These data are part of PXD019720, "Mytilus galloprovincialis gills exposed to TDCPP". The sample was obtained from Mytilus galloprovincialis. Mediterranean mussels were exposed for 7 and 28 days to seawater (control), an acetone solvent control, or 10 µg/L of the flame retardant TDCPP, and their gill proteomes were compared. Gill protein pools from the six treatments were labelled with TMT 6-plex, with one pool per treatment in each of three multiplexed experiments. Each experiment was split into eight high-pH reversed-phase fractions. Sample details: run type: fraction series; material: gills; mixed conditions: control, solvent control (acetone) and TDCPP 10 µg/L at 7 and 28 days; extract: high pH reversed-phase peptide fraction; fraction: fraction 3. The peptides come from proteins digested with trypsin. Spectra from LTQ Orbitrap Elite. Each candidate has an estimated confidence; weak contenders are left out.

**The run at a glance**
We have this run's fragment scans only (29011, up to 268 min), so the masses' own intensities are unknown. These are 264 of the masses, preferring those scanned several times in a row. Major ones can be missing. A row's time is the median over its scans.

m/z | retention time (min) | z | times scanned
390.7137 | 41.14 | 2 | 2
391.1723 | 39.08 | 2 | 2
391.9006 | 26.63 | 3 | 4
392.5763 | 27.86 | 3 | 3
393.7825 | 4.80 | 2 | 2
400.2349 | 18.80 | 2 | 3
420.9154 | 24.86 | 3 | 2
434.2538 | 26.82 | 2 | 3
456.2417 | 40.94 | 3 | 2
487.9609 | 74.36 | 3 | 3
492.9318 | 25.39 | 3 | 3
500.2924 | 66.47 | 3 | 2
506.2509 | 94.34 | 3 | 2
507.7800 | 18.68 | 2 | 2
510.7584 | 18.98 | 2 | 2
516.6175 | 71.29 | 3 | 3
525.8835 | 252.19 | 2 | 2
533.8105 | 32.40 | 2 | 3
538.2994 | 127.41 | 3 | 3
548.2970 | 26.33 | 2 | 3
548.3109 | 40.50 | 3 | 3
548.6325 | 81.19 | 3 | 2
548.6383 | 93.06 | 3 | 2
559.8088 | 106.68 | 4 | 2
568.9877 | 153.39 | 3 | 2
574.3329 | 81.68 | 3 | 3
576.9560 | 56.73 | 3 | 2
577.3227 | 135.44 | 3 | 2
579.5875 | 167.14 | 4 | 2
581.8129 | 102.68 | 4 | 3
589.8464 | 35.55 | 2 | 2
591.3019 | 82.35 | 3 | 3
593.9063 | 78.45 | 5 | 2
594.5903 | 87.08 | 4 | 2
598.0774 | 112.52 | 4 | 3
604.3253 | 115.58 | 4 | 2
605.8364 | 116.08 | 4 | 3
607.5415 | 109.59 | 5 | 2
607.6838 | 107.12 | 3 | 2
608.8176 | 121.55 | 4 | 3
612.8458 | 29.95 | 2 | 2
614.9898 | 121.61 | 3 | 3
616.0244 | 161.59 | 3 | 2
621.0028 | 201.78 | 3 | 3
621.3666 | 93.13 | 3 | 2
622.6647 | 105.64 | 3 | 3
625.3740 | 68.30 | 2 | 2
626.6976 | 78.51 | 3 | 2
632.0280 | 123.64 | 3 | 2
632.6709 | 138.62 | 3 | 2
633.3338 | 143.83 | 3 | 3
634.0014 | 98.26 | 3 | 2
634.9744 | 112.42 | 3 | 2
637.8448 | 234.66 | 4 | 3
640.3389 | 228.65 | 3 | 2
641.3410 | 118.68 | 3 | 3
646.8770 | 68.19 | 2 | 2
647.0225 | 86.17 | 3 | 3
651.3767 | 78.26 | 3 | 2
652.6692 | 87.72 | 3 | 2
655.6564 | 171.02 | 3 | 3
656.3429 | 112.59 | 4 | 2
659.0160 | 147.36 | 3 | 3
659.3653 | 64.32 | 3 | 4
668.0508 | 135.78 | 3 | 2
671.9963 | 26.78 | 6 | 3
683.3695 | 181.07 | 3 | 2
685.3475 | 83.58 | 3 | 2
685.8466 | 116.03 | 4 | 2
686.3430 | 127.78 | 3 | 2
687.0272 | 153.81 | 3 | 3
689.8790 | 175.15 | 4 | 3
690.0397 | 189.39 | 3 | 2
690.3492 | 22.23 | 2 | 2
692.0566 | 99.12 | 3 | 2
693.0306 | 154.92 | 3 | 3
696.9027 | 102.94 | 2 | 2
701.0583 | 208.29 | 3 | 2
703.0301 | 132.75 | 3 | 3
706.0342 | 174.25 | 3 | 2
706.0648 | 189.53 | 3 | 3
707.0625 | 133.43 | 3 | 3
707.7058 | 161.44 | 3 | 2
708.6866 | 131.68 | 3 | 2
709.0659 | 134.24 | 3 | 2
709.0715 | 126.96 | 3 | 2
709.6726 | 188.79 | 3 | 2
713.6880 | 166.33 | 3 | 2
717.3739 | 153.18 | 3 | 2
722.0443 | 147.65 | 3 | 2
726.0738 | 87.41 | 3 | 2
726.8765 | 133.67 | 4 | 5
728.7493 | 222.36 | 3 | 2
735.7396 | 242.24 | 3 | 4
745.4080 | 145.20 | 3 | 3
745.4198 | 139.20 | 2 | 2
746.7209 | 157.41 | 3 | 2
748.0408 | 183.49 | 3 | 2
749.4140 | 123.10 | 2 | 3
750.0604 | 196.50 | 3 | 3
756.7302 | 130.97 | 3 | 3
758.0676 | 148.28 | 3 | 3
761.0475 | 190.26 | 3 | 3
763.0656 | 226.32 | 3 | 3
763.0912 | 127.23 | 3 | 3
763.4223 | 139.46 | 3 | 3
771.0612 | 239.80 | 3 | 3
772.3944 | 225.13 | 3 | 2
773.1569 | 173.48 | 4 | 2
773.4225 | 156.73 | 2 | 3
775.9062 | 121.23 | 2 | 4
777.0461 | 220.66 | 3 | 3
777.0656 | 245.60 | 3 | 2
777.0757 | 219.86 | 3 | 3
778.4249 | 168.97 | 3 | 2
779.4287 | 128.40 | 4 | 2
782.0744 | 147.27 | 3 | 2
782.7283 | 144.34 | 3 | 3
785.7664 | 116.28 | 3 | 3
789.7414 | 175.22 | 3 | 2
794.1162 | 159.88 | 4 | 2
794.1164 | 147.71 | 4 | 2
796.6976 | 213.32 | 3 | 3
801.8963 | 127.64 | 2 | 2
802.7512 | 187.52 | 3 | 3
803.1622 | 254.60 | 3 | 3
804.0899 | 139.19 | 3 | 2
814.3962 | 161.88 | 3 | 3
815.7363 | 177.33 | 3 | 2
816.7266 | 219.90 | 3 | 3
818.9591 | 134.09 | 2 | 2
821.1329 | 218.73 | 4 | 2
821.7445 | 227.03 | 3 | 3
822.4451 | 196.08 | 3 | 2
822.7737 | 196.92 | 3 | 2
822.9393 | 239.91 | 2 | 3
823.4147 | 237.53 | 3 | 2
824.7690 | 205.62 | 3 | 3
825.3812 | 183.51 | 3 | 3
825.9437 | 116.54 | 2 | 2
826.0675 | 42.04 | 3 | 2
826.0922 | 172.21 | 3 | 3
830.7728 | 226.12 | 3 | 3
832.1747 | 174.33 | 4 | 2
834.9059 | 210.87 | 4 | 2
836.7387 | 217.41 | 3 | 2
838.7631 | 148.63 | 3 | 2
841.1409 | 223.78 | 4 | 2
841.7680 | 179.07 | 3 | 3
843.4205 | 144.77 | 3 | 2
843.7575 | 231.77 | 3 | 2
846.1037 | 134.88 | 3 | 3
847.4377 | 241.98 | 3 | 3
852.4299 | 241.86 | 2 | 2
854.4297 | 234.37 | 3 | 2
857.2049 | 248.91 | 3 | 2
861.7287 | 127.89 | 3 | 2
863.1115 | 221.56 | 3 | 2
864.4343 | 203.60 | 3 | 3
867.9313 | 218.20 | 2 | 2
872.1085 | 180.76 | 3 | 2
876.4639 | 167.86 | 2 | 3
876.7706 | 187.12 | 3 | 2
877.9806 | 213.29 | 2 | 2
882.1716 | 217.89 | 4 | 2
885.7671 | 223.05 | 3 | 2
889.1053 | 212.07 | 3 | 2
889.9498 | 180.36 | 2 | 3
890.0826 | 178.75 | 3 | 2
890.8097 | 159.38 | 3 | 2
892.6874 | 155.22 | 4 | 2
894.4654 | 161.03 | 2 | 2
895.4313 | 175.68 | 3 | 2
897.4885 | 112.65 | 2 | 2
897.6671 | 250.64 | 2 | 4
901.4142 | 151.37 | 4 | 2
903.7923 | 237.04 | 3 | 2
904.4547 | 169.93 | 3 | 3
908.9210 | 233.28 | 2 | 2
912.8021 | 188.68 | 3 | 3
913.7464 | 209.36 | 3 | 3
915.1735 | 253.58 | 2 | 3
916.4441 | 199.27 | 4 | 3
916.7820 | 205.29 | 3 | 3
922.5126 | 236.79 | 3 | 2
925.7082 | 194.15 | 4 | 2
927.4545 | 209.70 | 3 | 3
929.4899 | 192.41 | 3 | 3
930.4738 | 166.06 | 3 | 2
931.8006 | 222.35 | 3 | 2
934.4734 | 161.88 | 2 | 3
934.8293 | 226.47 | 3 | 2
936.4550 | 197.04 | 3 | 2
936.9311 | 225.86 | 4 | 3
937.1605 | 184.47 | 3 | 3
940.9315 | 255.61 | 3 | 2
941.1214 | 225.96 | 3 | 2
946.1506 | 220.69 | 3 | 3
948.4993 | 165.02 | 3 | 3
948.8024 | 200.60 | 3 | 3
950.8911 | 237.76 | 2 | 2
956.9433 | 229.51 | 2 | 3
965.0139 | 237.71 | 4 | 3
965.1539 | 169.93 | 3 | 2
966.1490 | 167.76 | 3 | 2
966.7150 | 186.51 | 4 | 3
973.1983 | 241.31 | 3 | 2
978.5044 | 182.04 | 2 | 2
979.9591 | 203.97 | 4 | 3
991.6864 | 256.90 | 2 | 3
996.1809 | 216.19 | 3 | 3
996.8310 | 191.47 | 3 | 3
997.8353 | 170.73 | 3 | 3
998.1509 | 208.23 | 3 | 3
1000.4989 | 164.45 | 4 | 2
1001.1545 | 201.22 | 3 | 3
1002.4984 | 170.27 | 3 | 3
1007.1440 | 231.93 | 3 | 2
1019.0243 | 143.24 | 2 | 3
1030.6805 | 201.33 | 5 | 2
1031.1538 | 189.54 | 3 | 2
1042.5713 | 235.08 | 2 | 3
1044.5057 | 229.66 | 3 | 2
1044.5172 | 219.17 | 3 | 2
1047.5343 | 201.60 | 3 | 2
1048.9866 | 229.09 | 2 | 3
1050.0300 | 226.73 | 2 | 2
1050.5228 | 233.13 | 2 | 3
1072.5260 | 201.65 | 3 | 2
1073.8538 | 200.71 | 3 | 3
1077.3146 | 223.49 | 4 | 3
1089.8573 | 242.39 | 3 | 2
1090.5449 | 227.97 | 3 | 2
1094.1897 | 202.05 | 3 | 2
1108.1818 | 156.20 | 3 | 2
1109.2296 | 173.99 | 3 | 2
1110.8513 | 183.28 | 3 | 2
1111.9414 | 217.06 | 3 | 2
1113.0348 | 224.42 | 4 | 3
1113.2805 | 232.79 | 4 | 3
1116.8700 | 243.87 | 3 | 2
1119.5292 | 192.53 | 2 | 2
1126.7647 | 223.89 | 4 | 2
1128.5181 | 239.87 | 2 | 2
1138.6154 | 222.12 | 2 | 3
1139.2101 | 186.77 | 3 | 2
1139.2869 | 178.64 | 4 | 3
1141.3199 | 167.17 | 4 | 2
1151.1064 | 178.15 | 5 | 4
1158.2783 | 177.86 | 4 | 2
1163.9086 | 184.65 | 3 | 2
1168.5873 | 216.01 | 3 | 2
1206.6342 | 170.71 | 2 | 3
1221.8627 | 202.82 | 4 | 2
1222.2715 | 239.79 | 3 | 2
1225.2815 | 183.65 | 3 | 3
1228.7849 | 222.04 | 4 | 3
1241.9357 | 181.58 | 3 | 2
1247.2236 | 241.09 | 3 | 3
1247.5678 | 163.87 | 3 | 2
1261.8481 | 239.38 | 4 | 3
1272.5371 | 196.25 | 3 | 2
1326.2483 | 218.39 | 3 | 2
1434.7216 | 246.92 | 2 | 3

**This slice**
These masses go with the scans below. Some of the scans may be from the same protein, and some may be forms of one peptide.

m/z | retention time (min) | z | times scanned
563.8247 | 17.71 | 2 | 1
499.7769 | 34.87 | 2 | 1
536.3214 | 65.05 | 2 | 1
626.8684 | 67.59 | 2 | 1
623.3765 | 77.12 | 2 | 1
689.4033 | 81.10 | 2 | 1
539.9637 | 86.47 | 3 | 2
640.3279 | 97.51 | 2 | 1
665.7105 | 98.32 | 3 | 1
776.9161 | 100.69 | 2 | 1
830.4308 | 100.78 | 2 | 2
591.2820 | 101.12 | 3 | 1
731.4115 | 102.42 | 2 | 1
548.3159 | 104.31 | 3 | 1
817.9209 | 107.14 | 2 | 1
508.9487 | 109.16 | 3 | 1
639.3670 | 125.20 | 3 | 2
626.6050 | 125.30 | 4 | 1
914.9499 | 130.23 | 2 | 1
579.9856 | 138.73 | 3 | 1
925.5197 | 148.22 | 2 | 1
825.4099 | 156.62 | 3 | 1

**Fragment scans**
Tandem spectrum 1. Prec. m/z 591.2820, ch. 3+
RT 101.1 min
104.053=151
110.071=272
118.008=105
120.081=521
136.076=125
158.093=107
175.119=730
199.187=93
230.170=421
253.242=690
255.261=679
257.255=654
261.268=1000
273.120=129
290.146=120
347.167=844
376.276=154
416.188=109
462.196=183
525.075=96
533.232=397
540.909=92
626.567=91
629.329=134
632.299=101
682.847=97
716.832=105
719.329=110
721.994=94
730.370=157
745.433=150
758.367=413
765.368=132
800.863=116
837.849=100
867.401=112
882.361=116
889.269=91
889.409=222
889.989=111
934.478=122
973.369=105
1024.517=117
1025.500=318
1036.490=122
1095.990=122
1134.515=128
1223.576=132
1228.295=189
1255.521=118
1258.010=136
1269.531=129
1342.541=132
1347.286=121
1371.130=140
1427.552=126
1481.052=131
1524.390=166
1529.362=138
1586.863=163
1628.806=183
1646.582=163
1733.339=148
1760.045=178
Ions assigned:
175.119  y1 +R
290.146  y2 +D
347.167  y3 +G
462.196  y4 +N[+0.9840]
533.232  y5 +A
632.299  y6 +V
719.329  y7 +S
1255.521  y11
158.093  y1-17
273.120  y2-17
629.329  b3-17
758.367  b4-17
889.409  b5-17
1036.490  b6-17
104.053  imm M
120.081  imm F
230.170  tag ion
Putative peptide: [+229.1629]-MREEMFSVAN[+0.9840]GDR
Chance of being right: 0.99
Source protein: Collagen, type VI, alpha (MGAL_10B022863, A0A8B6H779)

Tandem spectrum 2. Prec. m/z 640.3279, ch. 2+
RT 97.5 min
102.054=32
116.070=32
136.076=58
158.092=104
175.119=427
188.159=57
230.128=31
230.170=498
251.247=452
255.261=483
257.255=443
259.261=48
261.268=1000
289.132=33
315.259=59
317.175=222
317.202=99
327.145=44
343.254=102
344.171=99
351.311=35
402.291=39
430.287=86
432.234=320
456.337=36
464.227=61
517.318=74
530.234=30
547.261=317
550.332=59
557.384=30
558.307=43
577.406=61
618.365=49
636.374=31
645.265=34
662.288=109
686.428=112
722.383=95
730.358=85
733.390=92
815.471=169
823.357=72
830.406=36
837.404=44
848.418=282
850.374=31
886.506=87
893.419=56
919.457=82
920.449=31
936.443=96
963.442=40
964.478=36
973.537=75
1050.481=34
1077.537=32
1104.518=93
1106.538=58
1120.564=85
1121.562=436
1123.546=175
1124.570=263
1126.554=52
Ions assigned:
175.119  y1 +R
432.234  y3 +AW
547.261  y4 +D
662.288  y5 +N[+0.9840]
850.374  y7 +ST
317.202  b1 +[+229.1629]-S
430.287  b2 +L
517.318  b3 +S
618.365  b4 +T
733.390  b5 +N[+0.9840]
848.418  b6 +D
919.457  b7 +A
158.092  y1-17
344.171  y2-17
530.234  y4-17
645.265  y5-17
830.406  b6-18
402.291  a2
230.170  tag ion
Putative peptide: [+229.1629]-SLSTN[+0.9840]DAWR
Chance of being right: 0.99
Source protein: Collagen, type VI, alpha (MGAL_10B022863, A0A8B6H779)

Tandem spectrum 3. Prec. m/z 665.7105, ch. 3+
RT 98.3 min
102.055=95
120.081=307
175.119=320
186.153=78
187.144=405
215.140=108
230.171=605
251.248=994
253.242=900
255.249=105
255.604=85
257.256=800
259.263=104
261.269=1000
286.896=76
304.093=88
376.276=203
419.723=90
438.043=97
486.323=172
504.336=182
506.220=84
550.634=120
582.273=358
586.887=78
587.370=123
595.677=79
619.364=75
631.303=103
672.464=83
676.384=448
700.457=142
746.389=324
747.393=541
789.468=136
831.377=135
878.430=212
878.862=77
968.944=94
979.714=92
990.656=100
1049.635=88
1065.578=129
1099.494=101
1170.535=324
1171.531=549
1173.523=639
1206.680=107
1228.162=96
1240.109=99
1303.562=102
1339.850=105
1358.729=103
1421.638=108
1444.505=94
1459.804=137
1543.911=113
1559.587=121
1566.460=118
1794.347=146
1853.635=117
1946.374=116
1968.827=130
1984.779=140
Ions assigned:
376.276  y1 +K[+229.1629]
504.336  y2 +Q
619.364  y3 +D
676.384  y4 +G
789.468  y5 +I
1065.578  y7 +FE
215.140  b2 +TI
700.457  b4 +QK[+229.1629]
486.323  y2-18
187.144  a2
672.464  a4
102.055  imm E
120.081  imm F
230.171  tag ion
Putative peptide: TIQK[+229.1629]TEFEIGDQK[+229.1629]
Chance of being right: 0.99
Source protein: CD80-like immunoglobulin C2-set domain-containing protein (MGAL_10B046992, A0A8B6GVE1)

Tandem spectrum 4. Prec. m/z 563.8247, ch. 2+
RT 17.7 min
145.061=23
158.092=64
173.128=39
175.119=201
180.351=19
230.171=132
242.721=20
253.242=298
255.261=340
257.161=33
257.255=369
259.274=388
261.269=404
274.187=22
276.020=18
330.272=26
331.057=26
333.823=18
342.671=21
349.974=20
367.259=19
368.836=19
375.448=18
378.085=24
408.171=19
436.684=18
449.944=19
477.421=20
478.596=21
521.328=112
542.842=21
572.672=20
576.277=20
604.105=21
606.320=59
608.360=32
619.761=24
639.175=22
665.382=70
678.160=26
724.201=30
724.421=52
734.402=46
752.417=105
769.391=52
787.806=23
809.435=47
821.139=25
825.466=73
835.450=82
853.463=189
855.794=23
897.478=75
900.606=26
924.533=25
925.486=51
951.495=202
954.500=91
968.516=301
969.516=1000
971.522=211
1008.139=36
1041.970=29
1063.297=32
Ions assigned:
175.119  y1 +R
274.187  y2 +V
606.320  y6
769.391  y7 +Y
521.328  b2 +K[+229.1629]Y
608.360  b3 +S
665.382  b4 +G
752.417  b5 +S
853.463  b6 +T
158.092  y1-17
257.161  y2-17
734.402  b5-18
835.450  b6-18
330.272  a1
724.421  a5
825.466  a6
230.171  tag ion
Putative peptide: K[+229.1629]YSGSTVR
Chance of being right: 0.50
Alternatives: [+229.1629]-KYSGSTVR - 0.40
Source protein: Collagen, type VI, alpha (MGAL_10B022863, A0A8B6H779)

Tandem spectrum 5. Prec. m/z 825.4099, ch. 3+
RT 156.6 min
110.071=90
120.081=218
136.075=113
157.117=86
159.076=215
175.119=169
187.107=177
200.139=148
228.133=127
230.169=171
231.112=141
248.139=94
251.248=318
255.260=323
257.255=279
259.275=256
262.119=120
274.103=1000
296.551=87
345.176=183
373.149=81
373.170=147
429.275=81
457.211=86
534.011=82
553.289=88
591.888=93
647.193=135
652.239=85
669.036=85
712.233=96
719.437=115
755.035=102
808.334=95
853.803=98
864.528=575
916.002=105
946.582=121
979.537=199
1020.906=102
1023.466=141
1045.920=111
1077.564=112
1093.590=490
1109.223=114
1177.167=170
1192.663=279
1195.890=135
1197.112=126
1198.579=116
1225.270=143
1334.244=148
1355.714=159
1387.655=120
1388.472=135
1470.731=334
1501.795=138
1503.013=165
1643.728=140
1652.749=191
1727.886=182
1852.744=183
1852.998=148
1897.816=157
Ions assigned:
175.119  y1 +R
864.528  y6
979.537  y7 +D
1093.590  y8 +N
1192.663  y9 +V
1355.714  y10 +Y
1470.731  y11 +D
159.076  b2 +TG
274.103  b3 +D
373.170  b4 +V
719.437  y4-17
345.176  a4
120.081  imm F
136.075  imm Y
230.169  tag ion
Putative peptide: TGDVQFNLEDYVNDGAGFK[+229.1629]R
Chance of being right: 0.99
Source protein: Collagen, type VI, alpha (MGAL_10B022863, A0A8B6H779)

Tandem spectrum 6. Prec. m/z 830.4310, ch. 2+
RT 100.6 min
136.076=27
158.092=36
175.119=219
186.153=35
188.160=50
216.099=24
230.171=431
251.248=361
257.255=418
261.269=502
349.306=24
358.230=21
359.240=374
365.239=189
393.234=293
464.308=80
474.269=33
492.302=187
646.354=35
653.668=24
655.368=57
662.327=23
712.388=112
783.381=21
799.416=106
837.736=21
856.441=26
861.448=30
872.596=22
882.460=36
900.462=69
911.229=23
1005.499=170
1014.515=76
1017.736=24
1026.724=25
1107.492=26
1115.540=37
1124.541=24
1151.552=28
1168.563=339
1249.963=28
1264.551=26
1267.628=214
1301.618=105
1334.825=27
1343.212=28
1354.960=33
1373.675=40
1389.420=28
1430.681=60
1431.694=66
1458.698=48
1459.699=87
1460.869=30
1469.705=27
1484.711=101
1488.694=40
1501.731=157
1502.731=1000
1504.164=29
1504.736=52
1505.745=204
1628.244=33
Ions assigned:
175.119  y1 +R
359.240  y3 +AL
474.269  y4 +D
646.354  y6 +TA
861.448  y8 +TN
1005.499  y10 +GS
1168.563  y11 +Y
1267.628  y12 +V
393.234  b1 +[+229.1629]-Y
492.302  b2 +V
655.368  b3 +Y
712.388  b4 +G
799.416  b5 +S
900.462  b6 +T
1014.515  b7 +N
1301.618  b10 +TAD
158.092  y1-17
882.460  b6-18
365.239  a1
464.308  a2
216.099  internal TN
136.076  imm Y
230.171  tag ion
Putative peptide: [+229.1629]-YVYGSTNTADALR
Chance of being right: 0.99
Source protein: Collagen, type VI, alpha (MGAL_10B022863, A0A8B6H779)

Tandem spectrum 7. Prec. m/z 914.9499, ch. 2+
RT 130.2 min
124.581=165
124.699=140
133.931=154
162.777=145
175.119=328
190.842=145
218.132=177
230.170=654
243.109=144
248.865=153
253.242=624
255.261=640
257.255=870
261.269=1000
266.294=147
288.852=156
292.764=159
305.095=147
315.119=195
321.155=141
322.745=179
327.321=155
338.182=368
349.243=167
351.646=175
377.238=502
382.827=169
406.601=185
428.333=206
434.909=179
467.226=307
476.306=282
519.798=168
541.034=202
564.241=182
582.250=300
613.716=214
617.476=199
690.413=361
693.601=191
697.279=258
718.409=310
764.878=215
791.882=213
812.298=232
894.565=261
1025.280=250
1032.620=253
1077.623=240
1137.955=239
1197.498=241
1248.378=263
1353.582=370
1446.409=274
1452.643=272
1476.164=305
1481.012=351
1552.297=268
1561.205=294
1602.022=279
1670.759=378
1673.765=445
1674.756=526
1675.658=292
Ions assigned:
175.119  y1 +R
338.182  y2 +Y
467.226  y3 +E
582.250  y4 +D
697.279  y5 +D
812.298  y6 +D
1353.582  y11
377.238  b1 +[+229.1629]-F
476.306  b2 +V
718.409  b4 +NQ
321.155  y2-17
564.241  y4-18
349.243  a1
690.413  a4
230.170  tag ion
Putative peptide: [+229.1629]-FVNQISVDDDEYR
Chance of being right: 0.99
Source protein: Collagen, type VI, alpha (MGAL_10B022863, A0A8B6H779)

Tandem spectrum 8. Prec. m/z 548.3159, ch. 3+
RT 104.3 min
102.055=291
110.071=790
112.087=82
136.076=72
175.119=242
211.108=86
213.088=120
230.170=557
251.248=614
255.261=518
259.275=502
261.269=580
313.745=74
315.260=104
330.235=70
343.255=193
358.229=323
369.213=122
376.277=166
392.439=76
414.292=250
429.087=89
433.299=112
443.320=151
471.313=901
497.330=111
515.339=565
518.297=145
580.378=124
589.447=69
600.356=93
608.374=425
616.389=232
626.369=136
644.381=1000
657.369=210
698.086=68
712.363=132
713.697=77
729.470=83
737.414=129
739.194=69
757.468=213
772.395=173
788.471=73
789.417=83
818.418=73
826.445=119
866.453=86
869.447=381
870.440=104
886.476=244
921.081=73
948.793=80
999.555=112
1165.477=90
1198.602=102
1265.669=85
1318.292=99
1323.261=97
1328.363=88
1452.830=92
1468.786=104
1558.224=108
Ions assigned:
175.119  y1 +R
789.417  y6
886.476  y7 +P
999.555  y8 +L
343.255  b1 +[+229.1629]-L
414.292  b2 +A
515.339  b3 +T
644.381  b4 +E
757.468  b5 +L
657.369  y5-17
772.395  y6-17
869.447  y7-17
497.330  b3-18
626.369  b4-18
315.260  a1
616.389  a4
729.470  a5
712.363  internal PDTELR
102.055  imm E
112.087  imm R-17
230.170  tag ion
Putative peptide: [+229.1629]-LATELPDTELRR
Chance of being right: 0.99
Source protein: Cullin-5 (MGAL_10B017527, A0A8B6GC79)

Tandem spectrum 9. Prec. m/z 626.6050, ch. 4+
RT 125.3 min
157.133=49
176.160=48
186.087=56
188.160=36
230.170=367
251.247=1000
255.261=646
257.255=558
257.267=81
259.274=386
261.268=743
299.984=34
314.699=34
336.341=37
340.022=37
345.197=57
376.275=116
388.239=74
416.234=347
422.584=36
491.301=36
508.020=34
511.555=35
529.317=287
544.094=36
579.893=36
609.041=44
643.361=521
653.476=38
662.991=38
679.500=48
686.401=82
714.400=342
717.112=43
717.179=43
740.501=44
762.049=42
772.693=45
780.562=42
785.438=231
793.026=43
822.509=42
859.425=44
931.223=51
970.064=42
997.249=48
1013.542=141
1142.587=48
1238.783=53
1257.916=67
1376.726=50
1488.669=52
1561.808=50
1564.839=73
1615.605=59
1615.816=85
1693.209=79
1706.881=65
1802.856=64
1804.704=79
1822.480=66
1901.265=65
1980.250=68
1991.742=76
Ions assigned:
376.275  y1 +K[+229.1629]
491.301  y2 +D
345.197  b1 +[+229.1629]-D
416.234  b2 +A
529.317  b3 +L
643.361  b4 +N
714.400  b5 +A
785.438  b6 +A
1013.542  b8 +ID
1142.587  b9 +E
388.239  a2
686.401  a5
230.170  tag ion
Putative peptide: [+229.1629]-DALNAAIDEEIK[+229.1629]RDDK[+229.1629]
Chance of being right: 0.99
Source protein: Pyruvate dehydrogenase E1 component subunit beta (MGAL_10B004524, A0A8B6FHZ6)

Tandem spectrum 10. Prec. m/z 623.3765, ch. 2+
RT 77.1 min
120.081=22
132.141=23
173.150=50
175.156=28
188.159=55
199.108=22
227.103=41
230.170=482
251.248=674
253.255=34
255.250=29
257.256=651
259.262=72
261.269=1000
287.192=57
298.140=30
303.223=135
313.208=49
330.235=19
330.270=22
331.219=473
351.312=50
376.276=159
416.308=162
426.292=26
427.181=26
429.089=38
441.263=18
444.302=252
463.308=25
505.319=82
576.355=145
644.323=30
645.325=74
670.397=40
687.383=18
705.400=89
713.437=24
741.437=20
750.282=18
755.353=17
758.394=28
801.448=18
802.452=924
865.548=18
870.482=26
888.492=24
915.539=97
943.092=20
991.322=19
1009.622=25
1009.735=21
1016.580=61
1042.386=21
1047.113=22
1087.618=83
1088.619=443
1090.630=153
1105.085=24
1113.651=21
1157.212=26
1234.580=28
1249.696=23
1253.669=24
Ions assigned:
376.276  y1 +K[+229.1629]
505.319  y2 +E
576.355  y3 +A
705.400  y4 +E
802.452  y5 +P
915.539  y6 +I
331.219  b1 +[+229.1629]-T
444.302  b2 +I
670.397  b4 +PE
741.437  b5 +A
870.482  b6 +E
687.383  y4-18
426.292  b2-18
303.223  a1
416.308  a2
713.437  a5
298.140  internal PEA
427.181  internal PEAE
230.170  tag ion
Putative peptide: [+229.1629]-TIPEAEK[+229.1629]
Chance of being right: 0.99
Source protein: Collagen, type VI, alpha (MGAL_10B022863, A0A8B6H779)

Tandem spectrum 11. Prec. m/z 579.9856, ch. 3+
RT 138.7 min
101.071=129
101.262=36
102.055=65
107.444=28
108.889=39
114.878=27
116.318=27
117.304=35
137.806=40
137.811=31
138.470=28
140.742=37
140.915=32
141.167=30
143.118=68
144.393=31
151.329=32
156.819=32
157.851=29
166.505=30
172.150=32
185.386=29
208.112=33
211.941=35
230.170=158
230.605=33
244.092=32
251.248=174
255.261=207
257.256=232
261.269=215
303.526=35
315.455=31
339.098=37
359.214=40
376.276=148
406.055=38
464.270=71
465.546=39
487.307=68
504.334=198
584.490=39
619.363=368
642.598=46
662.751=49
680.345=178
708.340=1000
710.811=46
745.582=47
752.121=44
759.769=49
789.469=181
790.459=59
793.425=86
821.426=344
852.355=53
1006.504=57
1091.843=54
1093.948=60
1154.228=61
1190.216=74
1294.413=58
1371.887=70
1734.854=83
Ions assigned:
376.276  y1 +K[+229.1629]
504.334  y2 +Q
619.363  y3 +D
789.469  y5 +GL
464.270  b2 +[+229.1629]-SF
708.340  b4 +DE
821.426  b5 +L
1006.504  b7 +QG
487.307  y2-17
680.345  a4
793.425  a5
244.092  internal DQ
101.071  imm Q
102.055  imm E
230.170  tag ion
Putative peptide: [+229.1629]-SFDELQGLDQK[+229.1629]
Chance of being right: 0.99
Source protein: Collagen, type VI, alpha (MGAL_10B022863, A0A8B6H779)

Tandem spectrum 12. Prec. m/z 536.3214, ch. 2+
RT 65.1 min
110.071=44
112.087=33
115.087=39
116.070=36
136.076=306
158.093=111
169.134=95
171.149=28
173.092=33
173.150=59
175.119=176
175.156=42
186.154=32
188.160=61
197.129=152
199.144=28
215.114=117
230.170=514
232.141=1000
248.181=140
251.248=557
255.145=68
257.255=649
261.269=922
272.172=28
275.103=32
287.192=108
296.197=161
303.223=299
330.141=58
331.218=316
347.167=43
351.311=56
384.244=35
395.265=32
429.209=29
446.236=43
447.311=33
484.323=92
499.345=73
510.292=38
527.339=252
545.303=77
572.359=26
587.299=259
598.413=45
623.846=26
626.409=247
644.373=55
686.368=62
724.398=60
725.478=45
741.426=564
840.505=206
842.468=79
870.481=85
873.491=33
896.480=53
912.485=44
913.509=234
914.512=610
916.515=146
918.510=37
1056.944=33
Ions assigned:
175.119  y1 +R
232.141  y2 +G
347.167  y3 +D
446.236  y4 +V
545.303  y5 +V
644.373  y6 +V
741.426  y7 +P
331.218  b1 +[+229.1629]-T
527.339  b3 +PV
626.409  b4 +V
725.478  b5 +V
840.505  b6 +D
158.093  y1-17
215.114  y2-17
330.141  y3-17
429.209  y4-17
724.398  y7-17
303.223  a1
499.345  a3
598.413  a4
296.197  internal PVV
395.265  internal PVVV
510.292  internal PVVVD
112.087  imm R-17
230.170  tag ion
Putative peptide: [+229.1629]-TPVVVDGR
Chance of being right: 0.99
Source protein: Collagen, type VI, alpha (MGAL_10B022863, A0A8B6H779)

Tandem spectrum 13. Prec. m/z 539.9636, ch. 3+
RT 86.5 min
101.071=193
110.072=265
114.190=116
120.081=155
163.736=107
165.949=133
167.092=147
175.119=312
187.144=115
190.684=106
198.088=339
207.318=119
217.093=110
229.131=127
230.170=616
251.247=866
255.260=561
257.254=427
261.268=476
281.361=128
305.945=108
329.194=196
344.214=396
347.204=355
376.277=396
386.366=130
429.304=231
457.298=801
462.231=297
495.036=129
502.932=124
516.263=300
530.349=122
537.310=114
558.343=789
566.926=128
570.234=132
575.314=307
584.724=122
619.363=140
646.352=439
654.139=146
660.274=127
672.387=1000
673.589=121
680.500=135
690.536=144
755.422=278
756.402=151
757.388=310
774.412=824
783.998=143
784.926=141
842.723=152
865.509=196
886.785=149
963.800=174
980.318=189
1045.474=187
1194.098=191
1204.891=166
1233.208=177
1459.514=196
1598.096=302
Ions assigned:
175.119  y1 +R
347.204  y3 +TA
462.231  y4 +D
575.314  y5 +I
646.352  y6 +A
774.412  y7 +Q
344.214  b2 +[+229.1629]-GG
457.298  b3 +I
558.343  b4 +T
672.387  b5 +N
229.131  y2-17
329.194  y3-18
757.388  y7-17
755.422  b6-18
429.304  a3
530.349  a4
101.071  imm Q
230.170  tag ion
Putative peptide: [+229.1629]-GGITNTAQAIDTAR
Chance of being right: 0.99
Source protein: Collagen, type VI, alpha (MGAL_10B022863, A0A8B6H779)

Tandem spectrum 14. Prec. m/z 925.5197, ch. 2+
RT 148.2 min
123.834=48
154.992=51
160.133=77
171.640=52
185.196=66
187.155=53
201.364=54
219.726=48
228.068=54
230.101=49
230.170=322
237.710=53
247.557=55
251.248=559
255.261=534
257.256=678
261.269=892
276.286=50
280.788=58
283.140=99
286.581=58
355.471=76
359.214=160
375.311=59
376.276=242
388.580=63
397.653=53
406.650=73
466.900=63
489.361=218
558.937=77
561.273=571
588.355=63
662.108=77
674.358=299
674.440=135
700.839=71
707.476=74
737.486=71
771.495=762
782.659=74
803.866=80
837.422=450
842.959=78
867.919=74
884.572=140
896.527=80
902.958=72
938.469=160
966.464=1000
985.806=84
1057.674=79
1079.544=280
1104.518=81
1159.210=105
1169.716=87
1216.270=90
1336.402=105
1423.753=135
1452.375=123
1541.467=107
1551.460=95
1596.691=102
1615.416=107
Ions assigned:
376.276  y1 +K[+229.1629]
489.361  y2 +L
674.440  y4 +GQ
771.495  y5 +P
884.572  y6 +L
359.214  b1 +[+229.1629]-E
561.273  b3 +SD
674.358  b4 +L
837.422  b5 +Y
966.464  b6 +E
1079.544  b7 +L
938.469  a6
283.140  internal PGQ
230.170  tag ion
Putative peptide: [+229.1629]-ESDLYELPGQLK[+229.1629]
Chance of being right: 0.99
Source protein: Collagen, type VI, alpha (MGAL_10B022863, A0A8B6H779)

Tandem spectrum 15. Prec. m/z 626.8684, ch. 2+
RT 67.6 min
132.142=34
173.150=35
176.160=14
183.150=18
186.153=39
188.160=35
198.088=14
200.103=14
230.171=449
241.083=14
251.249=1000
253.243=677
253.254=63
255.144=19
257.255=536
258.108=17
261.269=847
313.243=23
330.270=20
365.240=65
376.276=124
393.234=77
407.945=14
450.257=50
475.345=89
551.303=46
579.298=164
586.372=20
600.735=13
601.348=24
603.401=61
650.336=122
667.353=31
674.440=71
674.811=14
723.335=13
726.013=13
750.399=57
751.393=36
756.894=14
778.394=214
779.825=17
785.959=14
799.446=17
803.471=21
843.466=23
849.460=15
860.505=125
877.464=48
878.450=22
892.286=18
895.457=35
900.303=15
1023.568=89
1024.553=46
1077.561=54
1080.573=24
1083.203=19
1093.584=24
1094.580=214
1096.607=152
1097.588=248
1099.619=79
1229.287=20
Ions assigned:
376.276  y1 +K[+229.1629]
475.345  y2 +V
603.401  y3 +Q
674.440  y4 +A
860.505  y6 +GE
393.234  b1 +[+229.1629]-Y
450.257  b2 +G
579.298  b3 +E
650.336  b4 +A
778.394  b5 +Q
877.464  b6 +V
586.372  y3-17
365.240  a1
551.303  a3
750.399  a5
258.108  internal GEA
230.171  tag ion
Putative peptide: [+229.1629]-YGEAQVK[+229.1629]
Chance of being right: 0.99
Source protein: phosphoglycerate mutase (2,3-diphosphoglycerate-dependent) (MGAL_10B040287, A0A8B6FA55)

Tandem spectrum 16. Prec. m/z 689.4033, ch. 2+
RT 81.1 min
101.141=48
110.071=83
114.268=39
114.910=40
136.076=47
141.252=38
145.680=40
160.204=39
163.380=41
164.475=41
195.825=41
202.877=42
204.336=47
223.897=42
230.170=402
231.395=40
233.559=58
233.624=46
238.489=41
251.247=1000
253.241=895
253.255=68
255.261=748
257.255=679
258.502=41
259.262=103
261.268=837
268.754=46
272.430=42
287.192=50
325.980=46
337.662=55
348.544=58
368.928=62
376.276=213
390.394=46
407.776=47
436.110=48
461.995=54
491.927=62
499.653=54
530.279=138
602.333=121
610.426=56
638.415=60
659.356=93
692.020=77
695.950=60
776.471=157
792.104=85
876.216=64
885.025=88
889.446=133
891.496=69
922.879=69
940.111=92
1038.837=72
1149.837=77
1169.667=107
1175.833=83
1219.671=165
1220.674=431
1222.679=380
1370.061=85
Ions assigned:
376.276  y1 +K[+229.1629]
776.471  y5
891.496  y6 +D
287.192  b1 +[+229.1629]-G
602.333  b4 +VTD
659.356  b5 +G
889.446  b7 +TE
230.170  tag ion
Putative peptide: [+229.1629]-GVTDGTEIK[+229.1629]
Chance of being right: 0.85
Source protein: Centrosomal protein CEP290 (MGAL_10B055993, A0A8B6BZW1)

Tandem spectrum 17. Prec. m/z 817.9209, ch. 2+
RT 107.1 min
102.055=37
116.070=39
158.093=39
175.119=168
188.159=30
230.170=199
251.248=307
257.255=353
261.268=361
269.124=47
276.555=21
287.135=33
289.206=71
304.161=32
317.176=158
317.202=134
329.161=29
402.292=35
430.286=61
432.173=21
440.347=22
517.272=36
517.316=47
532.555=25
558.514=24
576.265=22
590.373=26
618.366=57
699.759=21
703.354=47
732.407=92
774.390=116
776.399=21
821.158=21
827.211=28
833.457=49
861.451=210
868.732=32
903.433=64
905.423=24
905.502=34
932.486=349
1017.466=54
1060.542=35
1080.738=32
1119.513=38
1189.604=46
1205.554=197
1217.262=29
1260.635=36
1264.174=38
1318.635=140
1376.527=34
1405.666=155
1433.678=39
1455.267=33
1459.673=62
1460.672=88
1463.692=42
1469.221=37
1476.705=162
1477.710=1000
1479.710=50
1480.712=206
Ions assigned:
175.119  y1 +R
304.161  y2 +E
517.272  y5 +AAA
703.354  y6 +W
774.390  y7 +A
903.433  y8 +E
1017.466  y9 +N
1205.554  y11 +ST
1318.635  y12 +L
317.202  b1 +[+229.1629]-S
430.286  b2 +L
517.316  b3 +S
618.366  b4 +T
732.407  b5 +N
861.451  b6 +E
932.486  b7 +A
1189.604  b9 +WA
1260.635  b10 +A
158.093  y1-17
287.135  y2-17
289.206  a1
402.292  a2
590.373  a4
833.457  a6
329.161  internal AWA
432.173  internal STNE
102.055  imm E
230.170  tag ion
Putative peptide: [+229.1629]-SLSTNEAWAAAER
Chance of being right: 0.99
Source protein: Collagen, type VI, alpha (MGAL_10B022863, A0A8B6H779)

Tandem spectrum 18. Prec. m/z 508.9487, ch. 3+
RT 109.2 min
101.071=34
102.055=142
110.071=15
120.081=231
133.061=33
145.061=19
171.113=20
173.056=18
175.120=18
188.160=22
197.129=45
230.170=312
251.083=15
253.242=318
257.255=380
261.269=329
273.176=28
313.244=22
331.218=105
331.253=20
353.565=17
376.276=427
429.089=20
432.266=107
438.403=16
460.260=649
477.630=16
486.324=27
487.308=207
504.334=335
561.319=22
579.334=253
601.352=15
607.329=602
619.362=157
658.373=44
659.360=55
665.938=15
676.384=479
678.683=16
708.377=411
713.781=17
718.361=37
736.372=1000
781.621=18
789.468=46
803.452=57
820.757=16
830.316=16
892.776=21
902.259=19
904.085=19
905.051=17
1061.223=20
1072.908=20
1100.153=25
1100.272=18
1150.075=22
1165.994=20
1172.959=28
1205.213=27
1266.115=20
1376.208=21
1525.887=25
Against scan 3, the neutral mass is about 470.29 Da lighter. Shared peaks include that scan's y1, y2, y3, y4 and y5.
Ions assigned:
376.276  y1 +K[+229.1629]
504.334  y2 +Q
619.362  y3 +D
676.384  y4 +G
789.468  y5 +I
331.218  b1 +[+229.1629]-T
460.260  b2 +E
607.329  b3 +F
736.372  b4 +E
486.324  y2-18
487.308  y2-17
601.352  y3-18
658.373  y4-18
659.360  y4-17
718.361  b4-18
432.266  a2
579.334  a3
708.377  a4
145.061  internal GD-28
171.113  internal IG
173.056  internal GD
101.071  imm Q
102.055  imm E
120.081  imm F
230.170  tag ion
Putative peptide: [+229.1629]-TEFEIGDQK[+229.1629]
Chance of being right: 0.99
Source protein: CD80-like immunoglobulin C2-set domain-containing protein (MGAL_10B046992, A0A8B6GVE1)

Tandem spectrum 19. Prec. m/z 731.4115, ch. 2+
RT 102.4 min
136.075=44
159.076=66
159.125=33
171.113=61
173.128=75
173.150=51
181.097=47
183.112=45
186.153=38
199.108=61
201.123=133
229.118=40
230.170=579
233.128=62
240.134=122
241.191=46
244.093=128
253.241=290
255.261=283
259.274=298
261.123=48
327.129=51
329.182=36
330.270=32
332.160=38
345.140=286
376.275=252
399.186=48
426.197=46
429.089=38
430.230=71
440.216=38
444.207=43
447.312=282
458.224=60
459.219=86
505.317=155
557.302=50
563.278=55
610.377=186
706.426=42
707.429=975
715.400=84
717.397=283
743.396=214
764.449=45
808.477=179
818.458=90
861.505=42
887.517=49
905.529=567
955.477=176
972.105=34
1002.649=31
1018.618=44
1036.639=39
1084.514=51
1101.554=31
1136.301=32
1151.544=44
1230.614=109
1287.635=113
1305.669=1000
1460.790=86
Ions assigned:
376.275  y1 +K[+229.1629]
447.312  y2 +A
610.377  y3 +Y
707.429  y4 +P
808.477  y5 +T
905.529  y6 +P
1018.618  y7 +L
201.123  b2 +VT
329.182  b4 +GA
444.207  b5 +D
887.517  y6-18
183.112  b2-18
240.134  b3-18
426.197  b5-18
173.128  a2
244.093  internal GAD
332.160  internal PYA
345.140  internal TGAD
136.075  imm Y
230.170  tag ion
Putative peptide: VTGADLPTPYAK[+229.1629]
Chance of being right: 0.99
Source protein: Pyruvate dehydrogenase E1 component subunit beta (MGAL_10B004524, A0A8B6FHZ6)

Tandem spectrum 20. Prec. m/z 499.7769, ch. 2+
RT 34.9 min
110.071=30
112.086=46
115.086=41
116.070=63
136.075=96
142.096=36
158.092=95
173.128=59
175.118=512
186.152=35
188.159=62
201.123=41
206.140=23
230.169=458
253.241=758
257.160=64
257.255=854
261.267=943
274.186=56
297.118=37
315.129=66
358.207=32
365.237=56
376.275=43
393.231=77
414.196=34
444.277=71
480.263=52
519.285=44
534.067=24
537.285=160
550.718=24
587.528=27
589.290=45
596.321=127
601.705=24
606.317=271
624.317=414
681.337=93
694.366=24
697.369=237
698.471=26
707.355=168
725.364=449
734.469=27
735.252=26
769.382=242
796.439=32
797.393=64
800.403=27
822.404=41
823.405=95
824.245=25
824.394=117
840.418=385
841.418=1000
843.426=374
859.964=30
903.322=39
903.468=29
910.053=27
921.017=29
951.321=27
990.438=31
Ions assigned:
175.118  y1 +R
274.186  y2 +V
519.285  y5 +GST
606.317  y6 +S
393.231  b1 +[+229.1629]-Y
480.263  b2 +S
537.285  b3 +G
624.317  b4 +S
725.364  b5 +T
158.092  y1-17
257.160  y2-17
358.207  y3-17
589.290  y6-17
707.355  b5-18
365.237  a1
596.321  a4
697.369  a5
112.086  imm R-17
136.075  imm Y
230.169  tag ion
Putative peptide: [+229.1629]-YSGSTVR
Chance of being right: 0.99
Source protein: Collagen, type VI, alpha (MGAL_10B022863, A0A8B6H779)

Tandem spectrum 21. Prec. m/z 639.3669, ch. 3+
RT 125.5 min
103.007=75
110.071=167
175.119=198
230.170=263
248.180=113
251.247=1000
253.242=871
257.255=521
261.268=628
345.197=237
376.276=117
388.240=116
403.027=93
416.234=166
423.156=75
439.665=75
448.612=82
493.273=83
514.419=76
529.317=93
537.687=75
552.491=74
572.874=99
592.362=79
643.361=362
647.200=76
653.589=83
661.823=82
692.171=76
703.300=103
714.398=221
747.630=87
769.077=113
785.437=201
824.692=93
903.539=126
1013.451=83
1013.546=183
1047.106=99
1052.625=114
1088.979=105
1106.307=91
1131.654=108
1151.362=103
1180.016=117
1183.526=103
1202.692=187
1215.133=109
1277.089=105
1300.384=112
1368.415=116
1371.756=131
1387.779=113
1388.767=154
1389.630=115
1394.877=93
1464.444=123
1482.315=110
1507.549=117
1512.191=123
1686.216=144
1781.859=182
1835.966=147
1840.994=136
Relative to scan 9, this peptide measures about 587.31 Da lighter. Shared peaks include scan 9's b1, b2, b3, b4, b5, b6 and b8.
Ions assigned:
175.119  y1 +R
903.539  y5
1131.654  y7 +ID
1202.692  y8 +A
1387.779  y10 +NA
345.197  b1 +[+229.1629]-D
416.234  b2 +A
529.317  b3 +L
643.361  b4 +N
714.398  b5 +A
785.437  b6 +A
1013.546  b8 +ID
388.240  a2
230.170  tag ion
Putative peptide: [+229.1629]-DALNAAIDEEIK[+229.1629]R
Chance of being right: 0.99
Source protein: Pyruvate dehydrogenase E1 component subunit beta (MGAL_10B004524, A0A8B6FHZ6)

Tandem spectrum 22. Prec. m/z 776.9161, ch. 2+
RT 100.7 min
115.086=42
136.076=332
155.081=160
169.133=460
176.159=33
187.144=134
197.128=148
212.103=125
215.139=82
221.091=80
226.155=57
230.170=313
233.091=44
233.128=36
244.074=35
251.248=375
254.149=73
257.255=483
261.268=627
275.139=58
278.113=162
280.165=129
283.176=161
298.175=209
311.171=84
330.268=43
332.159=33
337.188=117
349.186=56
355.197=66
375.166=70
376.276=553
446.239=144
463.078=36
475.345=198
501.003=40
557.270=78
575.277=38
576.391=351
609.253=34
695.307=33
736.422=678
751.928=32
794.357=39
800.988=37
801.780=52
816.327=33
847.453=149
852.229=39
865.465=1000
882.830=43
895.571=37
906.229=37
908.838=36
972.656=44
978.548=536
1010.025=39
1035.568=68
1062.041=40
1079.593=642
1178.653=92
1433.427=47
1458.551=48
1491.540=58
Ions assigned:
376.276  y1 +K[+229.1629]
475.345  y2 +V
576.391  y3 +T
736.422  y4 +C[+57.0215]
865.465  y5 +E
978.548  y6 +I
1079.593  y7 +T
1178.653  y8 +V
221.091  b2 +YG
278.113  b3 +G
375.166  b4 +P
575.277  b6 +VT
847.453  y5-18
557.270  b6-18
155.081  internal GP
169.133  internal PV-28
187.144  internal TI-28
197.128  internal PV
212.103  internal GGP
215.139  internal TI
254.149  internal GPV
280.165  internal PVT-18
298.175  internal PVT
311.171  internal GGPV
355.197  internal GPVT
136.076  imm Y
230.170  tag ion
Putative peptide: YGGPVTIEC[+57.0215]TVK[+229.1629]
Chance of being right: 0.99
Source protein: Collagen, type VI, alpha (MGAL_10B022863, A0A8B6H779)

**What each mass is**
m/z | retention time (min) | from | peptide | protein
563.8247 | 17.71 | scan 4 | K[+229.1629]YSGSTVR (site uncertain) | Collagen, type VI, alpha (A0A8B6H779)
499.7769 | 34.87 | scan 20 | [+229.1629]-YSGSTVR | Collagen, type VI, alpha (A0A8B6H779)
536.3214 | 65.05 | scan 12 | [+229.1629]-TPVVVDGR | Collagen, type VI, alpha (A0A8B6H779)
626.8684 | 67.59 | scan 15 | [+229.1629]-YGEAQVK[+229.1629] | phosphoglycerate mutase (2,3-diphosphoglycerate-dependent) (A0A8B6FA55)
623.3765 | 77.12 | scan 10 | [+229.1629]-TIPEAEK[+229.1629] | Collagen, type VI, alpha (A0A8B6H779)
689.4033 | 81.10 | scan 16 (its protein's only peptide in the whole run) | [+229.1629]-GVTDGTEIK[+229.1629] | Centrosomal protein CEP290 (A0A8B6BZW1) (rests on one peptide)
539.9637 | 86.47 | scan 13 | [+229.1629]-GGITNTAQAIDTAR | Collagen, type VI, alpha (A0A8B6H779)
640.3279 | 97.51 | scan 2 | [+229.1629]-SLSTN[+0.9840]DAWR | Collagen, type VI, alpha (A0A8B6H779)
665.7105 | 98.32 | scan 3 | TIQK[+229.1629]TEFEIGDQK[+229.1629] | CD80-like immunoglobulin C2-set domain-containing protein (A0A8B6GVE1)
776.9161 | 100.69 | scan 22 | YGGPVTIEC[+57.0215]TVK[+229.1629] | Collagen, type VI, alpha (A0A8B6H779)
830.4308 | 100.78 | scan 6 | [+229.1629]-YVYGSTNTADALR | Collagen, type VI, alpha (A0A8B6H779)
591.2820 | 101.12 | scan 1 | [+229.1629]-MREEMFSVAN[+0.9840]GDR | Collagen, type VI, alpha (A0A8B6H779)
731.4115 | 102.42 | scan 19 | VTGADLPTPYAK[+229.1629] | Pyruvate dehydrogenase E1 component subunit beta (A0A8B6FHZ6)
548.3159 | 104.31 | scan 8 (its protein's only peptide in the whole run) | [+229.1629]-LATELPDTELRR | Cullin-5 (A0A8B6GC79) (rests on one peptide)
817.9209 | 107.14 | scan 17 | [+229.1629]-SLSTNEAWAAAER | Collagen, type VI, alpha (A0A8B6H779)
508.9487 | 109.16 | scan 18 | [+229.1629]-TEFEIGDQK[+229.1629] | CD80-like immunoglobulin C2-set domain-containing protein (A0A8B6GVE1)
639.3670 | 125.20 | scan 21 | [+229.1629]-DALNAAIDEEIK[+229.1629]R | Pyruvate dehydrogenase E1 component subunit beta (A0A8B6FHZ6)
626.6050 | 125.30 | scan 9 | [+229.1629]-DALNAAIDEEIK[+229.1629]RDDK[+229.1629] | Pyruvate dehydrogenase E1 component subunit beta (A0A8B6FHZ6)
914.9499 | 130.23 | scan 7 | [+229.1629]-FVNQISVDDDEYR | Collagen, type VI, alpha (A0A8B6H779)
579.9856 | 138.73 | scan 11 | [+229.1629]-SFDELQGLDQK[+229.1629] | Collagen, type VI, alpha (A0A8B6H779)
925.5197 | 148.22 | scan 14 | [+229.1629]-ESDLYELPGQLK[+229.1629] | Collagen, type VI, alpha (A0A8B6H779)
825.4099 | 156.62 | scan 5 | TGDVQFNLEDYVNDGAGFK[+229.1629]R | Collagen, type VI, alpha (A0A8B6H779)

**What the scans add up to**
- Scans 1, 2, 4, 5, 6, 7, 10, 11, 12, 13, 14, 17, 20 and 22: 14 peptides of Collagen, type VI, alpha (MGAL_10B022863, A0A8B6H779). These scans cover residues 2383-2395, 2586-2598, 2620-2626, 2766-2779, 2806-2814, 2901-2912, 2931-2946, 4021-4033, 4573-4583, 4744-4763, 4864-4875 and 5434-5446 of its 6443 residues.
- Scans 3 and 18: 2 peptides of CD80-like immunoglobulin C2-set domain-containing protein (MGAL_10B046992, A0A8B6GVE1). These scans cover residues 138-150 of its 387 residues.
- Scans 9, 19 and 21: 3 peptides of Pyruvate dehydrogenase E1 component subunit beta (MGAL_10B004524, A0A8B6FHZ6). These scans cover residues 39-54 and 327-338 of its 362 residues.